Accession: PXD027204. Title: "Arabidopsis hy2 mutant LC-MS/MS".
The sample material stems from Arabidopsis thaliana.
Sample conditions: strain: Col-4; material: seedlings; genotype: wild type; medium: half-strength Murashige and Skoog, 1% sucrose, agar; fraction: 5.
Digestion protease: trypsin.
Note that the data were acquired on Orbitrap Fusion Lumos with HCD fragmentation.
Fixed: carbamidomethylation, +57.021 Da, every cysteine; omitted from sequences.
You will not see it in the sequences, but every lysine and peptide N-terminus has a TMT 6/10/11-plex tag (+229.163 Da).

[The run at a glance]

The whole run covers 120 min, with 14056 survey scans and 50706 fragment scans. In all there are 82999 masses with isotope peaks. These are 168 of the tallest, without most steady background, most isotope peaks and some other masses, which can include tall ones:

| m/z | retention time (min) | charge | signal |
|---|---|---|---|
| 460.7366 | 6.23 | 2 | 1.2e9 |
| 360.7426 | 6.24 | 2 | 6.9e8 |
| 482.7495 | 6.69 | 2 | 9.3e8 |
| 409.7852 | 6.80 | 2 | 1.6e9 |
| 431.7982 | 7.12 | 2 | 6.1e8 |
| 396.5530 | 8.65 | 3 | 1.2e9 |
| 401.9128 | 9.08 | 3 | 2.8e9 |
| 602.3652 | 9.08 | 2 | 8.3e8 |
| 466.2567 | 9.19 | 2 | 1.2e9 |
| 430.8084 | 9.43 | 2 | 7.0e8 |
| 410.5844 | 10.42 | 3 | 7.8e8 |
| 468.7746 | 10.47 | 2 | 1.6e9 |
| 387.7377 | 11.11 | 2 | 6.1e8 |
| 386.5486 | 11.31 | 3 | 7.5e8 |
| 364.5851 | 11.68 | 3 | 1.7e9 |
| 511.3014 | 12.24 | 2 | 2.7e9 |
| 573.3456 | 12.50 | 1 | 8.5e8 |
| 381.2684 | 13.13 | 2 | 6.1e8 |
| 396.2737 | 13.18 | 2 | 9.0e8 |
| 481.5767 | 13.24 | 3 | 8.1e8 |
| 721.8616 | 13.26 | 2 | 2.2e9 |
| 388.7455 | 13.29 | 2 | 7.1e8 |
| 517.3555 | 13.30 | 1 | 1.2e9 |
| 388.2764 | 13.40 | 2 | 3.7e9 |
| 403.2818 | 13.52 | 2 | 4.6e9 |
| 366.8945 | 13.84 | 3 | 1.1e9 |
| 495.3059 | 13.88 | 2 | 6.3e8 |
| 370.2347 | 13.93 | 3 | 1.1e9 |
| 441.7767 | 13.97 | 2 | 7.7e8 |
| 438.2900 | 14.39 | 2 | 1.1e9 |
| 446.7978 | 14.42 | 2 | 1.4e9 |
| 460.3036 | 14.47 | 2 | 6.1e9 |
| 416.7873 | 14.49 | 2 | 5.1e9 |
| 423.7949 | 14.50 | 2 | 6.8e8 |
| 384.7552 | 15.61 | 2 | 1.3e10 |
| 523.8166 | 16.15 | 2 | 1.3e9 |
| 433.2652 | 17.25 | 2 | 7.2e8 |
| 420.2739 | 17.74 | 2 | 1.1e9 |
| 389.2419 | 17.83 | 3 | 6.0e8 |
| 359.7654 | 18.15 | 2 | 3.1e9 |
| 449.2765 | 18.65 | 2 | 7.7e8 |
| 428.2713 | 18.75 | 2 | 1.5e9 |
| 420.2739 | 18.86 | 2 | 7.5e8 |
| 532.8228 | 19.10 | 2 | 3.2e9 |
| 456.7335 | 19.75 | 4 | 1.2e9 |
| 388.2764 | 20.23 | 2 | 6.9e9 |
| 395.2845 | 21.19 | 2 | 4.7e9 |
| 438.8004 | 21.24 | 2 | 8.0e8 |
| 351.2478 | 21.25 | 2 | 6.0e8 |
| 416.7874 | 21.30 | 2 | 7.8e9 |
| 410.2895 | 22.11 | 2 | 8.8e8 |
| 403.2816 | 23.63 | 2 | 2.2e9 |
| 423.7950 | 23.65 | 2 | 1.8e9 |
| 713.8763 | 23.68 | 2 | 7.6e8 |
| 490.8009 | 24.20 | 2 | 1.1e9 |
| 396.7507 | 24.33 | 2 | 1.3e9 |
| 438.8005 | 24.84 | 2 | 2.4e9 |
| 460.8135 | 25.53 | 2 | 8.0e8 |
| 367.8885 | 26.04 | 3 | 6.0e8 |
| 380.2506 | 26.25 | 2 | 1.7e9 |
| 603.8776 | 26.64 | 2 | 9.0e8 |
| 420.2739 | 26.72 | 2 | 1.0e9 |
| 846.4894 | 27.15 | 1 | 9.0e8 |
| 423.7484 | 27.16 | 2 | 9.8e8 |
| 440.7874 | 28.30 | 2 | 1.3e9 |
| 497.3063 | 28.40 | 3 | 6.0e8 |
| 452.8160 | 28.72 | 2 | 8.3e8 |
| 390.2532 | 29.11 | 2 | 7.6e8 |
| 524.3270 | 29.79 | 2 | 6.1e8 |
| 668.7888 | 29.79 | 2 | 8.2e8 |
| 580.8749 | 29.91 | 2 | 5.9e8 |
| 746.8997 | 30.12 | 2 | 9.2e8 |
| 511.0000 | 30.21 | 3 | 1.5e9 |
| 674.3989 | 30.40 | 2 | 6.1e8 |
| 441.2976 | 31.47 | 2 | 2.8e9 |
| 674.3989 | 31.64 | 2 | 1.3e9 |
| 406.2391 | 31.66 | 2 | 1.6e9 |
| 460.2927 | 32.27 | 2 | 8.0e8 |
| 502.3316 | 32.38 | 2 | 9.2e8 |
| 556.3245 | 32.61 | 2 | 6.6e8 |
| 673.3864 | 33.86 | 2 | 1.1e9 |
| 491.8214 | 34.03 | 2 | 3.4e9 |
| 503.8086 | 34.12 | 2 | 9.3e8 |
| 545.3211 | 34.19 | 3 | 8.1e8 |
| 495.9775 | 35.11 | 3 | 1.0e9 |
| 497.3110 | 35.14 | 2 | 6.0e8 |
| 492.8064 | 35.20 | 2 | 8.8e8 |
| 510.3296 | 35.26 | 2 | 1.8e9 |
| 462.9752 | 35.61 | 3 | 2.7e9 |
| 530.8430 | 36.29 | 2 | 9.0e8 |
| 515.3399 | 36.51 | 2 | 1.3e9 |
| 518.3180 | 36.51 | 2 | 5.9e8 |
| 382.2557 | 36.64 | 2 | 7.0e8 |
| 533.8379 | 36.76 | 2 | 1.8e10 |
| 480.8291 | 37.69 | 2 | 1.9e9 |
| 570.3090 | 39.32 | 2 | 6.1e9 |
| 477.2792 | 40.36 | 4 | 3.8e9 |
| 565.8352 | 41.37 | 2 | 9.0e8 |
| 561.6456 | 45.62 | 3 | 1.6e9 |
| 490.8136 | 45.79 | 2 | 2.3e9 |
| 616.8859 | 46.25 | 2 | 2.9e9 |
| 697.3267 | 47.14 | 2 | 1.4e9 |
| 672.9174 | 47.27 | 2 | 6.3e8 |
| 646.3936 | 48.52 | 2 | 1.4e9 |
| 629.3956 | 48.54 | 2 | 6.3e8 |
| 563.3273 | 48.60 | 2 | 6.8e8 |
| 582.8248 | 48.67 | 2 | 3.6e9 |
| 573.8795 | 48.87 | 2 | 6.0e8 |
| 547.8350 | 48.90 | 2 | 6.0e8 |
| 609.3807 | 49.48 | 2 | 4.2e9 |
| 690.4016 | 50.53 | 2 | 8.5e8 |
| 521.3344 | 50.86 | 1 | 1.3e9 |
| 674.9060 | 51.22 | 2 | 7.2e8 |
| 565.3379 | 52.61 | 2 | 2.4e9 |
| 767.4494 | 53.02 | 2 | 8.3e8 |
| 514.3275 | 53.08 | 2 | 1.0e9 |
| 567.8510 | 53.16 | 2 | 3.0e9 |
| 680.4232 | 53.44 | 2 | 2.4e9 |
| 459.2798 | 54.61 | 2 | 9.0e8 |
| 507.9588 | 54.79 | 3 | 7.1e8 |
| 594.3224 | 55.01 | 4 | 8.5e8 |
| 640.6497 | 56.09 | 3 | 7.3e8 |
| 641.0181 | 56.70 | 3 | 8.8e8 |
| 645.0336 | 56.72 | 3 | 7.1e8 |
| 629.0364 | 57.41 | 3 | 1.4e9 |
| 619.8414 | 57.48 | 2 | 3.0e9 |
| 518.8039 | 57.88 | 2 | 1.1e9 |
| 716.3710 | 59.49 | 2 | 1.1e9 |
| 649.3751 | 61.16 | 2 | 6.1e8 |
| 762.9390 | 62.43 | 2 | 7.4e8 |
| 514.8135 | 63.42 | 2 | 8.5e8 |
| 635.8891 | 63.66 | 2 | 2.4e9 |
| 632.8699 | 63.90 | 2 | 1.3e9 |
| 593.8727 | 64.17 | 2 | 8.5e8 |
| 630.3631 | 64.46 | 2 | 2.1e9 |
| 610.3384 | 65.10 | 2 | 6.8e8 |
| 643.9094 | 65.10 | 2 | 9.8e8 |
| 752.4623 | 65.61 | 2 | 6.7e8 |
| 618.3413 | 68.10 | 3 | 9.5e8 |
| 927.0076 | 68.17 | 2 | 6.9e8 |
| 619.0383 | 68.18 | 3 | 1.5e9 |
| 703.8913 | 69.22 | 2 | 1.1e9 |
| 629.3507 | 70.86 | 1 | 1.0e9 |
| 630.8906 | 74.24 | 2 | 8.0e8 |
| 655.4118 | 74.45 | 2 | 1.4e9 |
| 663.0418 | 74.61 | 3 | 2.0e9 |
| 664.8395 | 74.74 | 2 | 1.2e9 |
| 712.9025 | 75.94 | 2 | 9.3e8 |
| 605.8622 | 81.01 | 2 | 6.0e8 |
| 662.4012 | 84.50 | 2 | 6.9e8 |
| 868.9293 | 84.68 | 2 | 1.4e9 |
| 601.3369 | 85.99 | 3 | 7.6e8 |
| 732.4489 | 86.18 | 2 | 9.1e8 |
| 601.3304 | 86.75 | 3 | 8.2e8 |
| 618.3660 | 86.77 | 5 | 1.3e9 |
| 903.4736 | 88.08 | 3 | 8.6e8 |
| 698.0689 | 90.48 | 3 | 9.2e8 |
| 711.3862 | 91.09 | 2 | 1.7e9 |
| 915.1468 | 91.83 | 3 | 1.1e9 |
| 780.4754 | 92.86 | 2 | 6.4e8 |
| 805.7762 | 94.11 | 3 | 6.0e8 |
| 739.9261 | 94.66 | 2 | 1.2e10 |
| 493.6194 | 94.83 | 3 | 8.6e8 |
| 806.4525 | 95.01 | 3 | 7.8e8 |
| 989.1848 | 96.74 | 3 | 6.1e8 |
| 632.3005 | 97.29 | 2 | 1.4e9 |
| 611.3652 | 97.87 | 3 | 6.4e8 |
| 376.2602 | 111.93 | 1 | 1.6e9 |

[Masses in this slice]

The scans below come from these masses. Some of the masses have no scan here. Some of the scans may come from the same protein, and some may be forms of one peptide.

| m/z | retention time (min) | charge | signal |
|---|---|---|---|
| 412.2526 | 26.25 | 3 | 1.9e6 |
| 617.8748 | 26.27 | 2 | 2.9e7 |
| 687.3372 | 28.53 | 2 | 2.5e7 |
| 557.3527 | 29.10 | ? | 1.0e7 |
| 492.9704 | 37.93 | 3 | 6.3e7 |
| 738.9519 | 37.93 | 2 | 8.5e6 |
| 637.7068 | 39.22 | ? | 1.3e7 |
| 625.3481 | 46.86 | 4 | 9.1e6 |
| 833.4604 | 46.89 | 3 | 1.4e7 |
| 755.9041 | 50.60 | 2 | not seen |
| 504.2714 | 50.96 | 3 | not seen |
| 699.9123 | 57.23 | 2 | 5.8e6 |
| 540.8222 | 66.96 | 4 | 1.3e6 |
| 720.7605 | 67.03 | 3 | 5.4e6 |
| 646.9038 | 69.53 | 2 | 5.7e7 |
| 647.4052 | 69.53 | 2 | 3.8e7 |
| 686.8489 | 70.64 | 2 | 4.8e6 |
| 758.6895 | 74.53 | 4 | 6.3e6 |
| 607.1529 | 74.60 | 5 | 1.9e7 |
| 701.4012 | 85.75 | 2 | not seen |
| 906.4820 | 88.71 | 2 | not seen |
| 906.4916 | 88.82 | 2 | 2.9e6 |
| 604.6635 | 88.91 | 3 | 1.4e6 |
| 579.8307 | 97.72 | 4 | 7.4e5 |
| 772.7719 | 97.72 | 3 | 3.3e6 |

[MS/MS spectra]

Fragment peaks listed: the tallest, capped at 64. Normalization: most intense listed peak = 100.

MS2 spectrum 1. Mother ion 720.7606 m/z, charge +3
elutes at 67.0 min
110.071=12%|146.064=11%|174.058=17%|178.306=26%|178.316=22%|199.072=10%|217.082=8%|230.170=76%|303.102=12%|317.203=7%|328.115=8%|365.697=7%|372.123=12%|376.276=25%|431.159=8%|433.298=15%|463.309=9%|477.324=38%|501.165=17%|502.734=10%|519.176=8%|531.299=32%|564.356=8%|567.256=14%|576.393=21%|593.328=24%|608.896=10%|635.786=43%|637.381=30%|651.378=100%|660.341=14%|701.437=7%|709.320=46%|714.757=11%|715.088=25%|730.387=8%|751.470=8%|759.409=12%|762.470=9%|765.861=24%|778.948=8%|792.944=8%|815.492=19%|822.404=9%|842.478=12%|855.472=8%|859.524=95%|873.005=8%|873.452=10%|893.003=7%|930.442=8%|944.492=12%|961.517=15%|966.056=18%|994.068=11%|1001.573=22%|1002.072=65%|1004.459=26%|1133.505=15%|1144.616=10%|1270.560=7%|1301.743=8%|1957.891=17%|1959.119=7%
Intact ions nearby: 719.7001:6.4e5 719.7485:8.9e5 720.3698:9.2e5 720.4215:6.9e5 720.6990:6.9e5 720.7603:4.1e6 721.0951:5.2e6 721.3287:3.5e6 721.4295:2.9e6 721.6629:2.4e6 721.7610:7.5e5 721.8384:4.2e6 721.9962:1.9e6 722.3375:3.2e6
Fragment assignments: 230.170 = tag ion, 317.203 = b1+, 376.276 = y1+, 477.324 = y2+, 531.299 = b3+, 576.393 = y3+, 608.896 = y6++, 651.378 = b8++, 660.341 = b4+, 701.437 = y8++, 714.757 = precursor-H2O+++, 715.088 = precursor-NH3+++, 759.409 = b5+, 762.470 = y4+, 792.944 = b10++, 815.492 = y10++, 842.478 = b11++, 859.524 = y5+, 873.005 = y11++, 873.452 = b6+, 893.003 = b12++, 944.492 = b7+, 1301.743 = b8+
Ranking:
- SVDEVNAKPWVTK (near certain, 99%)

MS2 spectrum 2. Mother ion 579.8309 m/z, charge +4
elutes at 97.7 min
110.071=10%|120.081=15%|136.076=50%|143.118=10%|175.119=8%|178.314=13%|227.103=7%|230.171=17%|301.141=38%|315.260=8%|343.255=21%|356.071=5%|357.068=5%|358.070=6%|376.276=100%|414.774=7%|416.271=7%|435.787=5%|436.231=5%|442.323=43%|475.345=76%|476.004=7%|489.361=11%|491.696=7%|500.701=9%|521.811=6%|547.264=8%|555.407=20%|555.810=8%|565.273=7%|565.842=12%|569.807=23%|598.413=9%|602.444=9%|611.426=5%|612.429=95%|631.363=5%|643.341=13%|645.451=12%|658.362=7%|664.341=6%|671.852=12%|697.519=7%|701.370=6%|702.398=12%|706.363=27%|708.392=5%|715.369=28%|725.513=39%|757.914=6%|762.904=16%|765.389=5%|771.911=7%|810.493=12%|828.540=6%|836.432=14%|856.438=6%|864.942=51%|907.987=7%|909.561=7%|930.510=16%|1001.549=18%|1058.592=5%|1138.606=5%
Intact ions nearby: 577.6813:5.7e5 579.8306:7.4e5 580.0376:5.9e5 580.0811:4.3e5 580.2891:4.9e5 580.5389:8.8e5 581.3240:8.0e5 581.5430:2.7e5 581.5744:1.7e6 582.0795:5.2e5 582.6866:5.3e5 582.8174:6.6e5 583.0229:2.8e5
Fragment assignments: 110.071 = immonium H, 120.081 = immonium F, 230.171 = tag ion, 376.276 = y1+, 475.345 = y2+, 569.807 = b10++, 631.363 = b5+, 643.341 = b11++, 645.451 = y4+, 671.852 = b12++, 702.398 = b6+, 706.363 = b13-H2O++, 715.369 = b13++, 762.904 = b14-H2O++, 771.911 = b14++, 836.432 = b15++, 864.942 = b16++, 930.510 = b8+, 1001.549 = b9+, 1138.606 = b10+
Ranking:
- GSLGSAIDAHFGSLEGLVK (near certain, 99%)

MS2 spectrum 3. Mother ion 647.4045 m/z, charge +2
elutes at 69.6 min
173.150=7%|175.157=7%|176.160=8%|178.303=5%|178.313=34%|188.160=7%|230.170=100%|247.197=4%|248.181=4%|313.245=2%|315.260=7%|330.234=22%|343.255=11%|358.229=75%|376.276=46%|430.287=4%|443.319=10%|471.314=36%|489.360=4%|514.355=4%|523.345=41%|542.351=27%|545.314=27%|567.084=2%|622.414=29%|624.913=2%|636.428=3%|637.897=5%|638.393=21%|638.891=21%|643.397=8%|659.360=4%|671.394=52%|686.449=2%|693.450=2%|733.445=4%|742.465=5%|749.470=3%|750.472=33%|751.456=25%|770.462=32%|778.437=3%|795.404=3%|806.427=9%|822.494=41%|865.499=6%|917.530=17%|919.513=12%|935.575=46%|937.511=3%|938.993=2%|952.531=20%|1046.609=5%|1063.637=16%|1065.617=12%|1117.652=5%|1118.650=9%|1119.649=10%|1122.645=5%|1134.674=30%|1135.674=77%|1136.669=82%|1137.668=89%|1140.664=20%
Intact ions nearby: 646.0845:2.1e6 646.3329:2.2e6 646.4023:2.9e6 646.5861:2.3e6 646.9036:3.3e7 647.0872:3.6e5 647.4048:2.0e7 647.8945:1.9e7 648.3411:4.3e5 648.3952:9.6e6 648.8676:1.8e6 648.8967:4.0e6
Fragment assignments: 230.170 = tag ion, 330.234 = a1+, 358.229 = b1+, 376.276 = y1+, 443.319 = a2+, 471.314 = b2+, 514.355 = a3+, 523.345 = y2+, 542.351 = b3+, 622.414 = y3+, 637.897 = precursor-H2O++, 638.393 = precursor-NH3++, 638.891 = precursor-NH3++ M+1, 643.397 = a4+, 671.394 = b4+, 733.445 = y4-H2O+, 742.465 = a5+, 751.456 = y4+, 770.462 = b5+, 822.494 = y5+, 917.530 = b6+, 935.575 = y6+
Ranking:
- QLAEVFK as its M+1 isotope (near certain, 99%)

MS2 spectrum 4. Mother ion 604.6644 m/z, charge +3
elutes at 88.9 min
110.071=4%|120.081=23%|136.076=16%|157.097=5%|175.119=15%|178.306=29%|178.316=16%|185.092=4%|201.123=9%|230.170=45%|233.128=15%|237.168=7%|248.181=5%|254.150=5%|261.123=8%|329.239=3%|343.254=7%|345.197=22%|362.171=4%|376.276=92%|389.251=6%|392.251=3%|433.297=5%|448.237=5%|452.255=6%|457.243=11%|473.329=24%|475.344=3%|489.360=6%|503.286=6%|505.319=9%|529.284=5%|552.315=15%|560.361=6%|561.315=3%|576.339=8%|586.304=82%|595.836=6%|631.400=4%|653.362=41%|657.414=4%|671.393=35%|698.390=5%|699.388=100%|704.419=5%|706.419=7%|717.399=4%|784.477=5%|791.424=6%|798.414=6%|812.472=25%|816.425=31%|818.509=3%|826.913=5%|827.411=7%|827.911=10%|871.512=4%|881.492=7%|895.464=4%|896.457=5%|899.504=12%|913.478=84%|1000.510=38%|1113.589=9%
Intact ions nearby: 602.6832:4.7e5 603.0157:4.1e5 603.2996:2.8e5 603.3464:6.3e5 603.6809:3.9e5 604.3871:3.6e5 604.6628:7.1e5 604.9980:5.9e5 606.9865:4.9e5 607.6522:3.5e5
Fragment assignments: 136.076 = immonium Y, 157.097 = int PS-CO, 175.119 = y1+, 185.092 = int PS, 201.123 = int LS, 230.170 = tag ion, 233.128 = int PY-CO, 261.123 = int PY, 345.197 = b1+, 362.171 = int PYT, 389.251 = y3+, 448.237 = y7-H2O++, 457.243 = y7++, 529.284 = b3+, 552.315 = y4+, 586.304 = b4+, 653.362 = y5+, 671.393 = a5+, 699.388 = b5+, 784.477 = a6+, 798.414 = y6-H2O+, 812.472 = b6+, 816.425 = y6+, 871.512 = a7+, 881.492 = b7-H2O+, 895.464 = y7-H2O+, 896.457 = y7-NH3+, 899.504 = b7+, 913.478 = y7+, 1000.510 = y8+, 1113.589 = y9+
Ranking:
- DPSGILSPYTYTLR (near certain, 99%)

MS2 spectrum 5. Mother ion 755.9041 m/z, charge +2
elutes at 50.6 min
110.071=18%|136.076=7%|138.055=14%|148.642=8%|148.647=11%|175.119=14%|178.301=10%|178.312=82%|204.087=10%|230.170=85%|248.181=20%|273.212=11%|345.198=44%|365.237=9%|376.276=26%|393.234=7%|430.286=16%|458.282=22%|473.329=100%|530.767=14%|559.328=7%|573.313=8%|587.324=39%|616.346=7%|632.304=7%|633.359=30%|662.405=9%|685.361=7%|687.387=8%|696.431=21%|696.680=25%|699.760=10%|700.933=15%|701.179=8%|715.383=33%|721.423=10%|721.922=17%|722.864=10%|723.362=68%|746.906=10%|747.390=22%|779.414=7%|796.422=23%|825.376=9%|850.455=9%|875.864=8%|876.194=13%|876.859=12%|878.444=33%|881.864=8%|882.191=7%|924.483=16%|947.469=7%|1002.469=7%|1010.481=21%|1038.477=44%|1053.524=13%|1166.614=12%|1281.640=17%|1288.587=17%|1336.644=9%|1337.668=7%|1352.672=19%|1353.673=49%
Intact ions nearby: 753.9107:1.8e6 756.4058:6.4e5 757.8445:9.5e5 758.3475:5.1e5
Fragment assignments: 136.076 = immonium Y, 230.170 = tag ion, 345.198 = b1+, 376.276 = y1+, 430.286 = a2+, 458.282 = b2+, 473.329 = y2+, 559.328 = a3+, 587.324 = b3+, 633.359 = y3+, 687.387 = a4+, 715.383 = b4+, 747.390 = precursor-NH3++, 796.422 = y4+, 850.455 = a5+, 878.444 = b5+, 924.483 = y5+, 1010.481 = a6+, 1038.477 = b6+, 1053.524 = y6+, 1166.614 = y7+
Ranking:
- DLEQYCPK (near certain, 99%)

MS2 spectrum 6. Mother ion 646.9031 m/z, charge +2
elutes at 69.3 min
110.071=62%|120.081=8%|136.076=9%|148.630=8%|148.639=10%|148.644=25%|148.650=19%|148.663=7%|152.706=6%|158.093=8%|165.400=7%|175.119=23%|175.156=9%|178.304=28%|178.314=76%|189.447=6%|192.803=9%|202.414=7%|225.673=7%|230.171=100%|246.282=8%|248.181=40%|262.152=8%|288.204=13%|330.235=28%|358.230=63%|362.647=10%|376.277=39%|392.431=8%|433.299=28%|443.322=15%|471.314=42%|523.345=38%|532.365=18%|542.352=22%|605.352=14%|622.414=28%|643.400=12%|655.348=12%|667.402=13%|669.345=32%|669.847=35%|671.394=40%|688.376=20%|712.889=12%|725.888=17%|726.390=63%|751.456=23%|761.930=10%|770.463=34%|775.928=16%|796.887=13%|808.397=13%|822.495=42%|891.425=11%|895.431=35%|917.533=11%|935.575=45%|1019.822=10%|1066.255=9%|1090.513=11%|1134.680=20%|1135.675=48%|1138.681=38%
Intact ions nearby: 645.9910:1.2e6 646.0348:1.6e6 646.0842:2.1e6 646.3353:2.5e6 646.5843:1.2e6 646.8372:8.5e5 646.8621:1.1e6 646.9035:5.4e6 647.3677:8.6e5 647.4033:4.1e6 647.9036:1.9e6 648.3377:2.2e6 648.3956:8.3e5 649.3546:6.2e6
Fragment assignments: 120.081 = immonium F, 230.171 = tag ion, 330.235 = a1+, 358.230 = b1+, 376.277 = y1+, 443.322 = a2+, 471.314 = b2+, 523.345 = y2+, 542.352 = b3+, 622.414 = y3+, 643.400 = a4+, 671.394 = b4+, 751.456 = y4+, 770.463 = b5+, 822.495 = y5+, 917.533 = b6+, 935.575 = y6+
Ranking:
- QLAEVFK (near certain, 99%)

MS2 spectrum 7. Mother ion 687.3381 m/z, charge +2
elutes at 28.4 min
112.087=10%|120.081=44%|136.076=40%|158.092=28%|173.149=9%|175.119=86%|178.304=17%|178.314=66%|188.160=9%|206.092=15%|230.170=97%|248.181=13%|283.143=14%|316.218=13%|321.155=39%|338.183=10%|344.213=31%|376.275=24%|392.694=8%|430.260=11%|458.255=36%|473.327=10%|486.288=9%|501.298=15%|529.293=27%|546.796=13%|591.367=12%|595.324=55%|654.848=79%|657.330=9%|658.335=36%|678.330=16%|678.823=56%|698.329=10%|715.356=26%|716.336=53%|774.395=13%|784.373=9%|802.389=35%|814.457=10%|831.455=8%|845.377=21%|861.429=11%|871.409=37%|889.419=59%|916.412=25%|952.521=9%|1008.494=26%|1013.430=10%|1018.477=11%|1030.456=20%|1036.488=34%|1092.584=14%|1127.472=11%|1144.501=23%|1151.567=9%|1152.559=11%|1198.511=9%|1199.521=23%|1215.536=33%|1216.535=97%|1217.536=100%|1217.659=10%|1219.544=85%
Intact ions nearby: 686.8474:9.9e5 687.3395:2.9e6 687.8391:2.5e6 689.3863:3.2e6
Fragment assignments: 112.087 = immonium R-NH3, 120.081 = immonium F, 136.076 = immonium Y, 158.092 = y1-NH3+, 175.119 = y1+, 230.170 = tag ion, 316.218 = a1+, 321.155 = y2-NH3+, 338.183 = y2+, 344.213 = b1+, 430.260 = a2+, 458.255 = b2+, 501.298 = a3+, 529.293 = b3+, 658.335 = b4+, 678.330 = precursor-H2O++, 678.823 = precursor-NH3++, 698.329 = b5-NH3+, 715.356 = b5+, 716.336 = y6+, 774.395 = a6+, 784.373 = b6-H2O+, 802.389 = b6+, 845.377 = y7+, 861.429 = a7+, 871.409 = b7-H2O+, 889.419 = b7+, 916.412 = y8+, 1008.494 = a8+, 1013.430 = y9-NH3+, 1018.477 = b8-H2O+, 1030.456 = y9+, 1036.488 = b8+
Ranking:
- NNAEGSSFYR (near certain, 99%)

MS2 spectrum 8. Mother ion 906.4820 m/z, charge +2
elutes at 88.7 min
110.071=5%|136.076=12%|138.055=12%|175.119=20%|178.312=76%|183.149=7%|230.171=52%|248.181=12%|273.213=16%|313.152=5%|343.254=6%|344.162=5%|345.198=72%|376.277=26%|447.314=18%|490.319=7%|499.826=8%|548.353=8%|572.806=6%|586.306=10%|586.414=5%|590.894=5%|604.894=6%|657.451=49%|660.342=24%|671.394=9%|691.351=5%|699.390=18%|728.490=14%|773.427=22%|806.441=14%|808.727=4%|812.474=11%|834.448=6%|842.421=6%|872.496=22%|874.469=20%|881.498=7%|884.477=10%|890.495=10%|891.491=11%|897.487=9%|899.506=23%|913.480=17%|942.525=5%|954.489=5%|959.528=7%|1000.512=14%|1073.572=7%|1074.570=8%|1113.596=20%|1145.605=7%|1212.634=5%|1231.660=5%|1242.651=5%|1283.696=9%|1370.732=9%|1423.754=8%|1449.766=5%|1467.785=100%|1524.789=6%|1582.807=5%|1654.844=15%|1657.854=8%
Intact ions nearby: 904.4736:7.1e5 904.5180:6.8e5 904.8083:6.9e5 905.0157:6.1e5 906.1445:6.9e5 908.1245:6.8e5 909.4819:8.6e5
Same neutral mass as scan 4, in a different charge state and at about the same time. Recurring here: that scan's b4+, b5+, b6+, b7+, y1+, y7+, y8+ and y9+.
Fragment assignments: 136.076 = immonium Y, 175.119 = y1+, 230.171 = tag ion, 345.198 = b1+, 586.306 = b4+, 671.394 = a5+, 699.390 = b5+, 812.474 = b6+, 881.498 = b7-H2O+, 897.487 = precursor-H2O++, 899.506 = b7+, 913.480 = y7+, 1000.512 = y8+, 1113.596 = y9+, 1242.651 = b10-H2O+, 1283.696 = y11+, 1370.732 = y12+, 1449.766 = y13-H2O+, 1467.785 = y13+, 1524.789 = b12+
Ranking:
- DPSGILSPYTYTLR (very likely, 90%)

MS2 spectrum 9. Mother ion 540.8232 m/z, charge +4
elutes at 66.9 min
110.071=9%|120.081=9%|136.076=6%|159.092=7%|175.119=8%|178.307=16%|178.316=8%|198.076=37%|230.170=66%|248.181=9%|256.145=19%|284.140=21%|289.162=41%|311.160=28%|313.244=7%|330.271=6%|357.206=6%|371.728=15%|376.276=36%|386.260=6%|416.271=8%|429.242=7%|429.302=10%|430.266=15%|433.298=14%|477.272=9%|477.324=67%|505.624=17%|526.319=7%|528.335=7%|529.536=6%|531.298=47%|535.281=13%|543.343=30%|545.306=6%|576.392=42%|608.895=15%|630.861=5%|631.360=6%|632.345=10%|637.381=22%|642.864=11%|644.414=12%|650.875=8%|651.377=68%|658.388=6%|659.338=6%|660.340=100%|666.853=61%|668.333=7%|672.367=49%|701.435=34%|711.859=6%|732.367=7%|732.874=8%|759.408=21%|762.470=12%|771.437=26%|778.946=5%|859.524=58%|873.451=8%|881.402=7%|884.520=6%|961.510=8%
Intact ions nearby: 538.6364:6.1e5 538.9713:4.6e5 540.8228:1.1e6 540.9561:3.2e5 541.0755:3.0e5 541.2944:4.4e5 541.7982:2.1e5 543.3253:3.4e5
Same neutral mass as scan 1, in a different charge state and at about the same time. The peaks in common include that scan's b8++, y1+, y2+, y3+, y4+, y5+, y6++ and y8++.
Fragment assignments: 159.092 = immonium W, 230.170 = tag ion, 256.145 = int PW-CO, 284.140 = int PW, 376.276 = y1+, 416.271 = b2+, 429.302 = int AK, 430.266 = y5++, 477.324 = y2+, 531.298 = b3+, 543.343 = int NAK, 576.392 = y3+, 608.895 = y6++, 632.345 = a4+, 642.864 = b8-NH3++, 644.414 = y7++, 651.377 = b8++, 660.340 = b4+, 701.435 = y8++, 759.408 = b5+, 762.470 = y4+, 859.524 = y5+, 873.451 = b6+
Ranking:
- SVDEVNAKPWVTK (near certain, 99%)

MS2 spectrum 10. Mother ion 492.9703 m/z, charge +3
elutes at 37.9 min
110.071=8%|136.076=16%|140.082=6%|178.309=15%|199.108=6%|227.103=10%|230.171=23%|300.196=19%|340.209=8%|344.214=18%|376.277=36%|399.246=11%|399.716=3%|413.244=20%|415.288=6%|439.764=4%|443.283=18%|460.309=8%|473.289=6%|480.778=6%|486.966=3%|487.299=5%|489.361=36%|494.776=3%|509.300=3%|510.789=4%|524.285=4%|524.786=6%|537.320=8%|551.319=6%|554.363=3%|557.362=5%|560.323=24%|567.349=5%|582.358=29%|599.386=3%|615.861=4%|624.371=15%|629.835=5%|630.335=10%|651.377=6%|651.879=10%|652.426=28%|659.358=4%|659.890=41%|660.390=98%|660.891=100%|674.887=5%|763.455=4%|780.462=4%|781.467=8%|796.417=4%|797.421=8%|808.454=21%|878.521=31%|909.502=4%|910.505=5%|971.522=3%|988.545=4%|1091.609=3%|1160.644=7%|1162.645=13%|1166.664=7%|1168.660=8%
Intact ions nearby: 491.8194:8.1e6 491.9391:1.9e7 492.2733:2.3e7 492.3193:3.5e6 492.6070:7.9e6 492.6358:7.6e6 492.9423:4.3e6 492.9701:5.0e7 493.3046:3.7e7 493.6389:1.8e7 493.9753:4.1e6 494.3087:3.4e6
Fragment assignments: 136.076 = immonium Y, 230.171 = tag ion, 300.196 = b3++, 340.209 = b4-NH3++, 344.214 = b1+, 376.277 = y1+, 413.244 = b5++, 415.288 = a2+, 439.764 = y5++, 443.283 = b2+, 486.966 = precursor-H2O+++, 487.299 = precursor-NH3+++, 489.361 = y2+, 494.776 = b6++, 509.300 = y6-NH3++, 551.319 = b7++, 567.349 = y7++, 582.358 = b3-NH3+, 599.386 = b3+, 652.426 = y3+, 763.455 = y4-H2O+, 781.467 = y4+, 808.454 = b5-NH3+, 878.521 = y5+, 971.522 = b6-NH3+, 988.545 = b6+
Ranking:
- NVRPEYLK (near certain, 99%)

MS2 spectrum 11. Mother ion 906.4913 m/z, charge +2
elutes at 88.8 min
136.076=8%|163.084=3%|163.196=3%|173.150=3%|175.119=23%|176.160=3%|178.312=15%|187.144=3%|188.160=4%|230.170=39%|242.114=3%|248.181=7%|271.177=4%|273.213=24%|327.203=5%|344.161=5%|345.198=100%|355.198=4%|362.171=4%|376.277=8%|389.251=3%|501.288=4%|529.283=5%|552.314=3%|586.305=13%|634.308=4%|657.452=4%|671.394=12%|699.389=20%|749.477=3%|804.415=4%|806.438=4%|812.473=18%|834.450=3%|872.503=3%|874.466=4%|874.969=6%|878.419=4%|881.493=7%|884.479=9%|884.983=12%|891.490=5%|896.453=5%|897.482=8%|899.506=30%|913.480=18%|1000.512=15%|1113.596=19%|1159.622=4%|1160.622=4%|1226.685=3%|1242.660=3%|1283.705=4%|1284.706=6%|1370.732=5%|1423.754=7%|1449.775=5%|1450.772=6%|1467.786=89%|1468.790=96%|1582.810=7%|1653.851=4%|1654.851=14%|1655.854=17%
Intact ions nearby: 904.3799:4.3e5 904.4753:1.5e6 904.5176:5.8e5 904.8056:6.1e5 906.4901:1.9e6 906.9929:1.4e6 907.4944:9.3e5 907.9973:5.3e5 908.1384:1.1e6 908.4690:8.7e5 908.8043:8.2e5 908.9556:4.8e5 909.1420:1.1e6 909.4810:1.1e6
The same neutral mass as scan 4, at another charge and at about the same time. The peaks in common include that scan's b6+, b7+, y1+, y3+, y4+, y7+, y8+ and y9+.
Fragment assignments: 136.076 = immonium Y, 175.119 = y1+, 230.170 = tag ion, 242.114 = int PSG, 271.177 = y2-NH3+, 344.161 = int PYT-H2O, 345.198 = b1+, 355.198 = int PSGI, 362.171 = int PYT, 389.251 = y3+, 501.288 = a3+, 529.283 = b3+, 552.314 = y4+, 586.305 = b4+, 671.394 = a5+, 699.389 = b5+, 812.473 = b6+, 881.493 = b7-H2O+, 896.453 = y7-NH3+, 897.482 = precursor-H2O++, 899.506 = b7+, 913.480 = y7+, 1000.512 = y8+, 1113.596 = y9+, 1159.622 = b9+, 1160.622 = b9+ M+1, 1226.685 = y10+, 1242.660 = b10-H2O+, 1283.705 = y11+, 1284.706 = y11+ M+1, 1370.732 = y12+, 1449.775 = y13-H2O+, 1450.772 = y13-NH3+, 1467.786 = y13+, 1468.790 = y13+ M+1
Ranking:
- DPSGILSPYTYTLR (near certain, 99%)

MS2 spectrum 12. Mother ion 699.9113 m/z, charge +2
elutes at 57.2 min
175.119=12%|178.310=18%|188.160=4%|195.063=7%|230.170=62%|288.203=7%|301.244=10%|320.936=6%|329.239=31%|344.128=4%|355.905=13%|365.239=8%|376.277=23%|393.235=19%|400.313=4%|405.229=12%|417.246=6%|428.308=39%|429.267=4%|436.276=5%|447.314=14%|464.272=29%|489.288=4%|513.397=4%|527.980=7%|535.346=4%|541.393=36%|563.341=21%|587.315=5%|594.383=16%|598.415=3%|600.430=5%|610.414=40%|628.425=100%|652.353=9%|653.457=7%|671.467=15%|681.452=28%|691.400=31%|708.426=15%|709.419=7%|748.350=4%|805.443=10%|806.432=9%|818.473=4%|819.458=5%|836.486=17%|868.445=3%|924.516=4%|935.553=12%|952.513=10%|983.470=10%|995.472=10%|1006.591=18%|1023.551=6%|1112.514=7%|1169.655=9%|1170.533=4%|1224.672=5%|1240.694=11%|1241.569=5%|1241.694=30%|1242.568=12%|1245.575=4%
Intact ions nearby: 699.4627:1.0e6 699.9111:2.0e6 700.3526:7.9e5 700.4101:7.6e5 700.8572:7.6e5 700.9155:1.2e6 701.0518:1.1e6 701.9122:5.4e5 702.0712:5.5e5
Fragment assignments: 230.170 = tag ion, 365.239 = a1+, 376.277 = y1+, 393.235 = b1+, 436.276 = a2+, 447.314 = y2+, 464.272 = b2+, 535.346 = a3+, 563.341 = b3+, 594.383 = y3+, 691.400 = b4+, 708.426 = y4+, 805.443 = b5+, 819.458 = y5-NH3+, 836.486 = y5+, 924.516 = a6+, 935.553 = y6+, 952.513 = b6+, 1006.591 = y7+, 1023.551 = b7+
Ranking:
- YAVQNFAK (near certain, 99%)

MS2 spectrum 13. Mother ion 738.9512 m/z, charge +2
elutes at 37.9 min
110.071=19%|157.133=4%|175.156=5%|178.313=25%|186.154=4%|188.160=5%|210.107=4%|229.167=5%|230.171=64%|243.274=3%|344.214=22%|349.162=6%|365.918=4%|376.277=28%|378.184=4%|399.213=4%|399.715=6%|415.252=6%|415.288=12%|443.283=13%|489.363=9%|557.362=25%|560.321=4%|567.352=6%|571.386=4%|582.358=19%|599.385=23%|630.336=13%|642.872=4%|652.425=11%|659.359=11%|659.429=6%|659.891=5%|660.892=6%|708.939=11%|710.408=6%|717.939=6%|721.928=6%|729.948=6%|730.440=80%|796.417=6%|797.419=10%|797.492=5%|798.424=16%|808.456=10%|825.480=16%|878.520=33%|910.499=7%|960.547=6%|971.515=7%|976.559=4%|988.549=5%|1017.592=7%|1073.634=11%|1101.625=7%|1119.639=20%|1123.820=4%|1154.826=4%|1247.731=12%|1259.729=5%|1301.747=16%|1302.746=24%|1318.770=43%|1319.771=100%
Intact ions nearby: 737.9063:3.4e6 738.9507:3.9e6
The same neutral mass as scan 10, in a different charge state and at about the same time. The peaks in common include scan 10's b2+, b3+, b6+, y1+, y2+, y3+, y5+ and y7++.
Fragment assignments: 230.171 = tag ion, 344.214 = b1+, 376.277 = y1+, 415.288 = a2+, 443.283 = b2+, 489.363 = y2+, 567.352 = y7++, 571.386 = a3+, 582.358 = b3-NH3+, 599.385 = b3+, 652.425 = y3+, 729.948 = precursor-H2O++, 730.440 = precursor-NH3++, 808.456 = b5-NH3+, 825.480 = b5+, 878.520 = y5+, 960.547 = a6+, 971.515 = b6-NH3+, 988.549 = b6+, 1017.592 = y6-NH3+, 1073.634 = a7+, 1101.625 = b7+
Ranking:
- NVRPEYLK (near certain, 99%)

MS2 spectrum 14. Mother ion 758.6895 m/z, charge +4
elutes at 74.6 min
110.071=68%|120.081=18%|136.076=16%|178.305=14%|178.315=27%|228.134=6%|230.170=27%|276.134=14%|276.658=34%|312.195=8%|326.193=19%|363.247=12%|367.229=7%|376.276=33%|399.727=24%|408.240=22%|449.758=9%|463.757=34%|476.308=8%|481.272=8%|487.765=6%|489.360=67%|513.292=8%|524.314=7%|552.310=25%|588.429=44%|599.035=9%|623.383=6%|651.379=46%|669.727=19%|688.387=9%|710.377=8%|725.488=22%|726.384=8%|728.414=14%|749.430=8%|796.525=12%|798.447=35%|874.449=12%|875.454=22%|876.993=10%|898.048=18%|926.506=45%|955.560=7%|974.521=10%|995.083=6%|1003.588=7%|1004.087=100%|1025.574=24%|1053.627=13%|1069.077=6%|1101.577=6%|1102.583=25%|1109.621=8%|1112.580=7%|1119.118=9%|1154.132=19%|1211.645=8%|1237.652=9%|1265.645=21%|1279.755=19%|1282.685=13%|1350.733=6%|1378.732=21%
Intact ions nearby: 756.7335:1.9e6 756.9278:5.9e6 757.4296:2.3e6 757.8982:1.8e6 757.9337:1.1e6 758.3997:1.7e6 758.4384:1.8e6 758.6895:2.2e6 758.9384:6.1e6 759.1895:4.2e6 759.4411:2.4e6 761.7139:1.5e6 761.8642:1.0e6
Fragment assignments: 110.071 = immonium H, 120.081 = immonium F, 228.134 = int QV, 230.170 = tag ion, 276.134 = int FQ, 276.658 = b3++, 326.193 = b4++, 363.247 = y4++, 367.229 = b1+, 376.276 = y1+, 399.727 = b5++, 463.757 = b6++, 481.272 = b2+, 489.360 = y2+, 513.292 = b7++, 524.314 = a3+, 552.310 = b3+, 588.429 = y3+, 599.035 = y13+++, 623.383 = a4+, 651.379 = b4+, 669.727 = y15+++, 725.488 = y4+, 728.414 = int PDASK, 796.525 = y5+, 798.447 = b5+, 876.993 = b12++, 898.048 = y13++, 926.506 = b6+, 955.560 = y14++, 995.083 = y15-H2O++, 1004.087 = y15++, 1025.574 = b7+, 1053.627 = y16++, 1069.077 = b16++, 1154.132 = b18++, 1237.652 = b9+, 1279.755 = y10+
Ranking:
- HNAVFQVPDASKPEGTVAHVLK (near certain, 99%)

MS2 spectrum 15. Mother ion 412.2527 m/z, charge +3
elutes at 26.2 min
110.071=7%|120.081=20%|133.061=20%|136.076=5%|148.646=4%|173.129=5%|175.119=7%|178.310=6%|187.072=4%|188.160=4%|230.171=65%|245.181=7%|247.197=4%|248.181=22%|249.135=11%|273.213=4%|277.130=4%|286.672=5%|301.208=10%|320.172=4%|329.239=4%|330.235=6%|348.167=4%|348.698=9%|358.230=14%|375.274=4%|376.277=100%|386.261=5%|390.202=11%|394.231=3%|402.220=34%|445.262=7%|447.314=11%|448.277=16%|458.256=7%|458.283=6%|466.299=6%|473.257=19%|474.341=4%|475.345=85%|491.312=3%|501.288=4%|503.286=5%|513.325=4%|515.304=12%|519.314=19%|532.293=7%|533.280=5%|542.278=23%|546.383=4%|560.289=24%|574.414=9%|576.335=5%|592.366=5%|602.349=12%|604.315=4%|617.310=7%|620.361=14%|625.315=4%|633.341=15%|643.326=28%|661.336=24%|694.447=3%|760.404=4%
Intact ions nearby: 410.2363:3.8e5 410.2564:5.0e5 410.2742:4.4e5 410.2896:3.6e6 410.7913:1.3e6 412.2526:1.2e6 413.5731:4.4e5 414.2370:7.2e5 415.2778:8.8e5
Fragment assignments: 187.072 = int DA, 230.171 = tag ion, 376.277 = y1+, 402.220 = b2+, 445.262 = a3+, 473.257 = b3+, 475.345 = y2+, 532.293 = a4+, 542.278 = b4-H2O+, 560.289 = b4+, 574.414 = y3+, 633.341 = a5+, 643.326 = b5-H2O+, 661.336 = b5+, 760.404 = b6+
Ranking:
- GDASTVVK (near certain, 99%)

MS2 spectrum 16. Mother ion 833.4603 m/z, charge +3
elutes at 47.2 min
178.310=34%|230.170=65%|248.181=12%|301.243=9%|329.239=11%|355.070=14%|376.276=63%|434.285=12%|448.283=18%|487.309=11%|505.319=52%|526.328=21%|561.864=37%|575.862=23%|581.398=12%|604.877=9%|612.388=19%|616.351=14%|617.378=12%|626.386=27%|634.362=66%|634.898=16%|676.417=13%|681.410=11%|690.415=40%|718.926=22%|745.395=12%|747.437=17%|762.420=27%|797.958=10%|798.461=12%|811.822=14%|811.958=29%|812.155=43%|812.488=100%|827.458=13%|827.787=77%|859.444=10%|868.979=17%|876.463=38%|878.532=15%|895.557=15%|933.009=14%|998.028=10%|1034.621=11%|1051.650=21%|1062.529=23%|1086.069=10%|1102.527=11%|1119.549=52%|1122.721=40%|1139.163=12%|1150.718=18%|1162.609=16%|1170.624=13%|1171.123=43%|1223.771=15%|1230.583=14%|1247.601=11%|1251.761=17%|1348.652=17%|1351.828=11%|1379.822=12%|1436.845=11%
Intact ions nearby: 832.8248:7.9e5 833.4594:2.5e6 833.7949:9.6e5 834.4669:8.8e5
Fragment assignments: 230.170 = tag ion, 301.243 = a1+, 329.239 = b1+, 376.276 = y1+, 448.283 = b6++, 487.309 = y2-H2O+, 505.319 = y2+, 526.328 = b8++, 575.862 = b9++, 581.398 = b3-NH3+, 616.351 = y3-H2O+, 617.378 = b10-H2O++, 626.386 = b10++, 634.362 = y3+, 681.410 = b11-H2O++, 690.415 = b11++, 718.926 = b12++, 745.395 = y4-NH3+, 747.437 = b13++, 762.420 = y4+, 811.958 = b14++, 827.458 = precursor-H2O+++, 827.787 = precursor-NH3+++, 859.444 = y5-NH3+, 868.979 = b15++, 876.463 = y5+, 878.532 = b6-NH3+, 895.557 = b6+, 933.009 = b16++, 1034.621 = b8-NH3+, 1051.650 = b8+, 1062.529 = y7+, 1102.527 = y8-NH3+, 1119.549 = y8+, 1122.721 = a9+, 1150.718 = b9+, 1223.771 = a10+, 1230.583 = y9-NH3+, 1247.601 = y9+, 1251.761 = b10+, 1348.652 = y10+, 1351.828 = a11+, 1379.822 = b11+, 1436.845 = b12+
Ranking:
- VIRPAEVGVTQGGENQEEK (near certain, 99%)

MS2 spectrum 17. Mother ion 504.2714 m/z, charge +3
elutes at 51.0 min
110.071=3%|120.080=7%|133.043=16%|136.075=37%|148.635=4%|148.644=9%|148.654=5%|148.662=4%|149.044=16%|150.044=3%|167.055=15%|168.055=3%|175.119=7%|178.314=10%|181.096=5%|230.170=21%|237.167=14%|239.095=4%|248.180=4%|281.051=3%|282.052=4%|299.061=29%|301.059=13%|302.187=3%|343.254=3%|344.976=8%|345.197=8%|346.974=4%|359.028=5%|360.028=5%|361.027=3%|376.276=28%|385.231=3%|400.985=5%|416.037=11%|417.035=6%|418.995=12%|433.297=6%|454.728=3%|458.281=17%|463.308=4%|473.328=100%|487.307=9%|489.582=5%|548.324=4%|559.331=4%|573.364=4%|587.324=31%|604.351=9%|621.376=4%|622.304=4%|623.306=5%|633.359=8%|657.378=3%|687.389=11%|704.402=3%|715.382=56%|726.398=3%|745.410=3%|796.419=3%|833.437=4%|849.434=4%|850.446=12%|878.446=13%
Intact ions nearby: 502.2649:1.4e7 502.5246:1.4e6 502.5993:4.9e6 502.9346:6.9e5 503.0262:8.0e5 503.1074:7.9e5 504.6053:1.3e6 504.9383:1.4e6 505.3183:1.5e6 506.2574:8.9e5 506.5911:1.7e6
The same neutral mass as scan 5, at another charge and at about the same time. The peaks in common include that scan's b2+, b3+, b4+, b5+, y1+, y2+, y3+ and y4+.
Fragment assignments: 133.043 = immonium C(cam), 136.075 = immonium Y, 230.170 = tag ion, 237.167 = y2++, 345.197 = b1+, 376.276 = y1+, 458.281 = b2+, 473.328 = y2+, 559.331 = a3+, 587.324 = b3+, 633.359 = y3+, 687.389 = a4+, 715.382 = b4+, 796.419 = y4+, 850.446 = a5+, 878.446 = b5+
Ranking:
- DLEQYCPK (near certain, 99%)

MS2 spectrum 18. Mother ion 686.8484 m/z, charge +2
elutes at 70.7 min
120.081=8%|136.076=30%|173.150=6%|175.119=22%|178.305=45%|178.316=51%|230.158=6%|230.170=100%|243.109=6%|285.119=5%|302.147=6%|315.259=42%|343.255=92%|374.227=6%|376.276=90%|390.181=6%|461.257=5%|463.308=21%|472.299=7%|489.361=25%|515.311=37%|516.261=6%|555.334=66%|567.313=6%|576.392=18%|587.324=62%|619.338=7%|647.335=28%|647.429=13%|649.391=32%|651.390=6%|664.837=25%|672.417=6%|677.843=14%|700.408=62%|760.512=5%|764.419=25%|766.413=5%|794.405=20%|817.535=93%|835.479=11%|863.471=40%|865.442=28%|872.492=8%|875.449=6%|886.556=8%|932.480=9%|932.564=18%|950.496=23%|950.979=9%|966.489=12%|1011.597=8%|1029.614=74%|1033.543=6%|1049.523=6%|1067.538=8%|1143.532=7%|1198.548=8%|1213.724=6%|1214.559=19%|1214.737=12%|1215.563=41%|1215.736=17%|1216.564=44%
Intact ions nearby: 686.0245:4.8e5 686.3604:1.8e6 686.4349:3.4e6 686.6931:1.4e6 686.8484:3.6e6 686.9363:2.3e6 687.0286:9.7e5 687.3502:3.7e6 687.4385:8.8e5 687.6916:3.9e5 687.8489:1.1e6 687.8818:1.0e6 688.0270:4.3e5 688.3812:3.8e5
Fragment assignments: 120.081 = immonium F, 175.119 = y1+, 230.170 = tag ion, 374.227 = b2+, 390.181 = y3-NH3+, 461.257 = b3+, 619.338 = a4+, 647.335 = b4+, 677.843 = precursor-H2O++, 766.413 = a5+, 794.405 = b5+, 865.442 = b6+, 966.489 = b7+, 1049.523 = b8-H2O+, 1067.538 = b8+
Ranking:
- GSSWFATTMR (very likely, 90%)

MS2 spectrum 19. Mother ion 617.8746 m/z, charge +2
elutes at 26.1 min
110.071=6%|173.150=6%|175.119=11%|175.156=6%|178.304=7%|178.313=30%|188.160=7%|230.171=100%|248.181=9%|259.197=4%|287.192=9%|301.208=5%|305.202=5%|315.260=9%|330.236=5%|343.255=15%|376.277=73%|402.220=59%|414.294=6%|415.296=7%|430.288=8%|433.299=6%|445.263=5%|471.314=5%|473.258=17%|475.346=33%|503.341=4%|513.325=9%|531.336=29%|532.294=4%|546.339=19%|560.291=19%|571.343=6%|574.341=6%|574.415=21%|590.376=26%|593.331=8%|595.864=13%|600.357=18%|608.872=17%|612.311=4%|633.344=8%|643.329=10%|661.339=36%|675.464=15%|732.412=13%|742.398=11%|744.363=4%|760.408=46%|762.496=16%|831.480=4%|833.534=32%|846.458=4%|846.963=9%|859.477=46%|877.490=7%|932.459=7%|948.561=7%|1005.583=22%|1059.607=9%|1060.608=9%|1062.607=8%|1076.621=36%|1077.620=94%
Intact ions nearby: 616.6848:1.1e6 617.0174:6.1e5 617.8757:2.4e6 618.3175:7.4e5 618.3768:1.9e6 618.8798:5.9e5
Same neutral mass as scan 15, in a different charge state and at about the same time. The peaks in common include scan 15's b2+, b3+, b4+, b5+, b6+, y1+, y2+ and y3+.
Fragment assignments: 230.171 = tag ion, 259.197 = a1+, 287.192 = b1+, 376.277 = y1+, 402.220 = b2+, 445.263 = a3+, 473.258 = b3+, 475.346 = y2+, 532.294 = a4+, 560.291 = b4+, 574.415 = y3+, 608.872 = precursor-H2O++, 633.344 = a5+, 643.329 = b5-H2O+, 661.339 = b5+, 675.464 = y4+, 732.412 = a6+, 742.398 = b6-H2O+, 760.408 = b6+, 762.496 = y5+, 831.480 = a7+, 833.534 = y6+, 859.477 = b7+, 948.561 = y7+
Ranking:
- GDASTVVK (near certain, 99%)

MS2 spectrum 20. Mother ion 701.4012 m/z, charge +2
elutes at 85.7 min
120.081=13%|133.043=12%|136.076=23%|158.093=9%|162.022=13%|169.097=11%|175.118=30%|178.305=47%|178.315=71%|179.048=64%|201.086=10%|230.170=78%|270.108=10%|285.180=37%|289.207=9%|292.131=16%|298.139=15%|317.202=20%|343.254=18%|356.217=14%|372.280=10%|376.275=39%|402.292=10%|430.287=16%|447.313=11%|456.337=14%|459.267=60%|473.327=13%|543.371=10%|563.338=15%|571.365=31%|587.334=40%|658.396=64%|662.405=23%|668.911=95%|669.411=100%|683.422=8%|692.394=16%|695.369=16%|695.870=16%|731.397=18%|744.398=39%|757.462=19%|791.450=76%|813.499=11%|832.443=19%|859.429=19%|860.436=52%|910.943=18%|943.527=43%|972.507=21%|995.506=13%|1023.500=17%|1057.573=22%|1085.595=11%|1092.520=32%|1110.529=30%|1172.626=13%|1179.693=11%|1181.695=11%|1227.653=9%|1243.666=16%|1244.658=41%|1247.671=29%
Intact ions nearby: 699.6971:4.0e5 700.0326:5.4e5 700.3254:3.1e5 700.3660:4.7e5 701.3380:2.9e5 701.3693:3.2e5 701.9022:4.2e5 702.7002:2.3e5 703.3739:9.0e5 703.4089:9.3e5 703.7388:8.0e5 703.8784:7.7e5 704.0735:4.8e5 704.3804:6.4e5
Fragment assignments: 158.093 = y1-NH3+, 175.118 = y1+, 230.170 = tag ion, 289.207 = a1+, 317.202 = b1+, 402.292 = a2+, 430.287 = b2+, 459.267 = y4+, 543.371 = b3+, 658.396 = b4+, 692.394 = precursor-H2O++, 744.398 = y7+, 757.462 = b5+, 859.429 = y8+, 943.527 = b7+, 972.507 = y9+, 1057.573 = b8+, 1085.595 = y10+
Ranking:
- SLLDVADNLGR (near certain, 99%)

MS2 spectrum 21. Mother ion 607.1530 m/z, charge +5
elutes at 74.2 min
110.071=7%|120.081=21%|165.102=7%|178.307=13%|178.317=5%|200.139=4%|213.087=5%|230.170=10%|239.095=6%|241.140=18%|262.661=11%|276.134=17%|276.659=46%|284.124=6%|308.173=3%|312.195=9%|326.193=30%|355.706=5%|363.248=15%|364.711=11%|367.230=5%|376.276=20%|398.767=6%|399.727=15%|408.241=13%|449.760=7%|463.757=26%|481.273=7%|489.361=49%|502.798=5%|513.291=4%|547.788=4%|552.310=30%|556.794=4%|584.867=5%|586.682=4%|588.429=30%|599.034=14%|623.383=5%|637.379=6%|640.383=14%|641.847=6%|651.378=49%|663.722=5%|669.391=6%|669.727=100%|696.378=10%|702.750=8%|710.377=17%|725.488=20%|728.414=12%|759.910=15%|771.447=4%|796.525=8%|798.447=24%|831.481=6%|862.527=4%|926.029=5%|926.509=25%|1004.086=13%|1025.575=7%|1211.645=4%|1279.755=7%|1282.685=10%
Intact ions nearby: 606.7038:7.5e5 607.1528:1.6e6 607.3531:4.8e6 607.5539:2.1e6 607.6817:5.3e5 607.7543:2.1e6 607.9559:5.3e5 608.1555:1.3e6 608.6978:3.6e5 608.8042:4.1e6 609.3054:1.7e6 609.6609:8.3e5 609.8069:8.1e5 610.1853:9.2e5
Same neutral mass as scan 14, at another charge and at about the same time. The peaks in common include that scan's y3+, y4+, y4++, y5+, y10+, y13+++, y15++ and y15+++.
Fragment assignments: 110.071 = immonium H, 120.081 = immonium F, 213.087 = int PD, 230.170 = tag ion, 241.140 = b2++, 276.134 = int FQ, 276.659 = b3++, 284.124 = int PDA, 308.173 = int VAH, 326.193 = b4++, 363.248 = y4++, 367.230 = b1+, 376.276 = y1+, 398.767 = y5++, 399.727 = b5++, 463.757 = b6++, 481.273 = b2+, 489.361 = y2+, 513.291 = b7++, 552.310 = b3+, 588.429 = y3+, 599.034 = y13+++, 623.383 = a4+, 637.379 = y14+++, 640.383 = y10++, 651.378 = b4+, 669.727 = y15+++, 702.750 = y16+++, 725.488 = y4+, 728.414 = int PDASK, 796.525 = y5+, 798.447 = b5+, 862.527 = y12++, 926.509 = b6+, 1004.086 = y15++, 1025.575 = b7+, 1279.755 = y10+
Ranking:
- HNAVFQVPDASKPEGTVAHVLK (near certain, 99%)

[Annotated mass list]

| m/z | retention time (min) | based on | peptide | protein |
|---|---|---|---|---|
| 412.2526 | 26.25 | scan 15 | GDASTVVK | MSD1 |
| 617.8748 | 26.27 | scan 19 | GDASTVVK | MSD1 |
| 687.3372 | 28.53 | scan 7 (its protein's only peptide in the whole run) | NNAEGSSFYR | PME25 (rests on one peptide) |
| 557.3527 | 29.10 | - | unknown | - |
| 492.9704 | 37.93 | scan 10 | NVRPEYLK | MSD1 |
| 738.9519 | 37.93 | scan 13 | NVRPEYLK | MSD1 |
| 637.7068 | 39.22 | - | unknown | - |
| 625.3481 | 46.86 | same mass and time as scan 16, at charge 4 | VIRPAEVGVTQGGENQEEK | Mge2 |
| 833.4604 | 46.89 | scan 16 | VIRPAEVGVTQGGENQEEK | Mge2 |
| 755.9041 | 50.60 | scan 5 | DLEQYCPK | CAD5 |
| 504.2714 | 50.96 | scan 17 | DLEQYCPK | CAD5 |
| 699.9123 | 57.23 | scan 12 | YAVQNFAK | Mge2 |
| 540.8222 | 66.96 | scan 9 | SVDEVNAKPWVTK | SUN1 |
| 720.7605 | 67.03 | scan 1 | SVDEVNAKPWVTK | SUN1 |
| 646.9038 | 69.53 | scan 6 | QLAEVFK | Mge2 |
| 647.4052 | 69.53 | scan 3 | QLAEVFK as its M+1 isotope | Mge2 |
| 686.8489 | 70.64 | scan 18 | GSSWFATTMR | SUN1 |
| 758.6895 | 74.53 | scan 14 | HNAVFQVPDASKPEGTVAHVLK | Mge2 |
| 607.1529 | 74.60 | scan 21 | HNAVFQVPDASKPEGTVAHVLK | Mge2 |
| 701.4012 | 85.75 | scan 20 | SLLDVADNLGR | Mge2 |
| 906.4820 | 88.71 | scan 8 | DPSGILSPYTYTLR | CAD5 |
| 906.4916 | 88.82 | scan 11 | DPSGILSPYTYTLR | CAD5 |
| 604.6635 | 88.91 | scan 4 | DPSGILSPYTYTLR | CAD5 |
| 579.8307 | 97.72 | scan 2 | GSLGSAIDAHFGSLEGLVK | MSD1 |
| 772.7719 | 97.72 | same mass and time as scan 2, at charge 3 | GSLGSAIDAHFGSLEGLVK | MSD1 |

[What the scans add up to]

- Scans 1, 9 and 18: 2 peptides of SUN domain-containing protein 1 (SUN1, Q9FF75). These scans cover residues 218-230 and 304-313 of its 471 residues.
- Scans 2, 10, 13, 15 and 19: 3 peptides of Superoxide dismutase [Mn] 1, mitochondrial (MSD1, O81235). These scans cover residues 81-88, 123-141 and 204-211 of its 231 residues.
- Scans 3, 6, 12, 14, 16, 20 and 21: 5 peptides of GrpE protein homolog 2, mitochondrial (Mge2, Q8LB47). These scans cover residues 193-211, 249-255, 274-295 and 304-322 of its 327 residues.
- Scans 4, 5, 8, 11 and 17: 2 peptides of Cinnamyl alcohol dehydrogenase 5 (CAD5, O49482). These scans cover residues 17-30 and 109-116 of its 357 residues.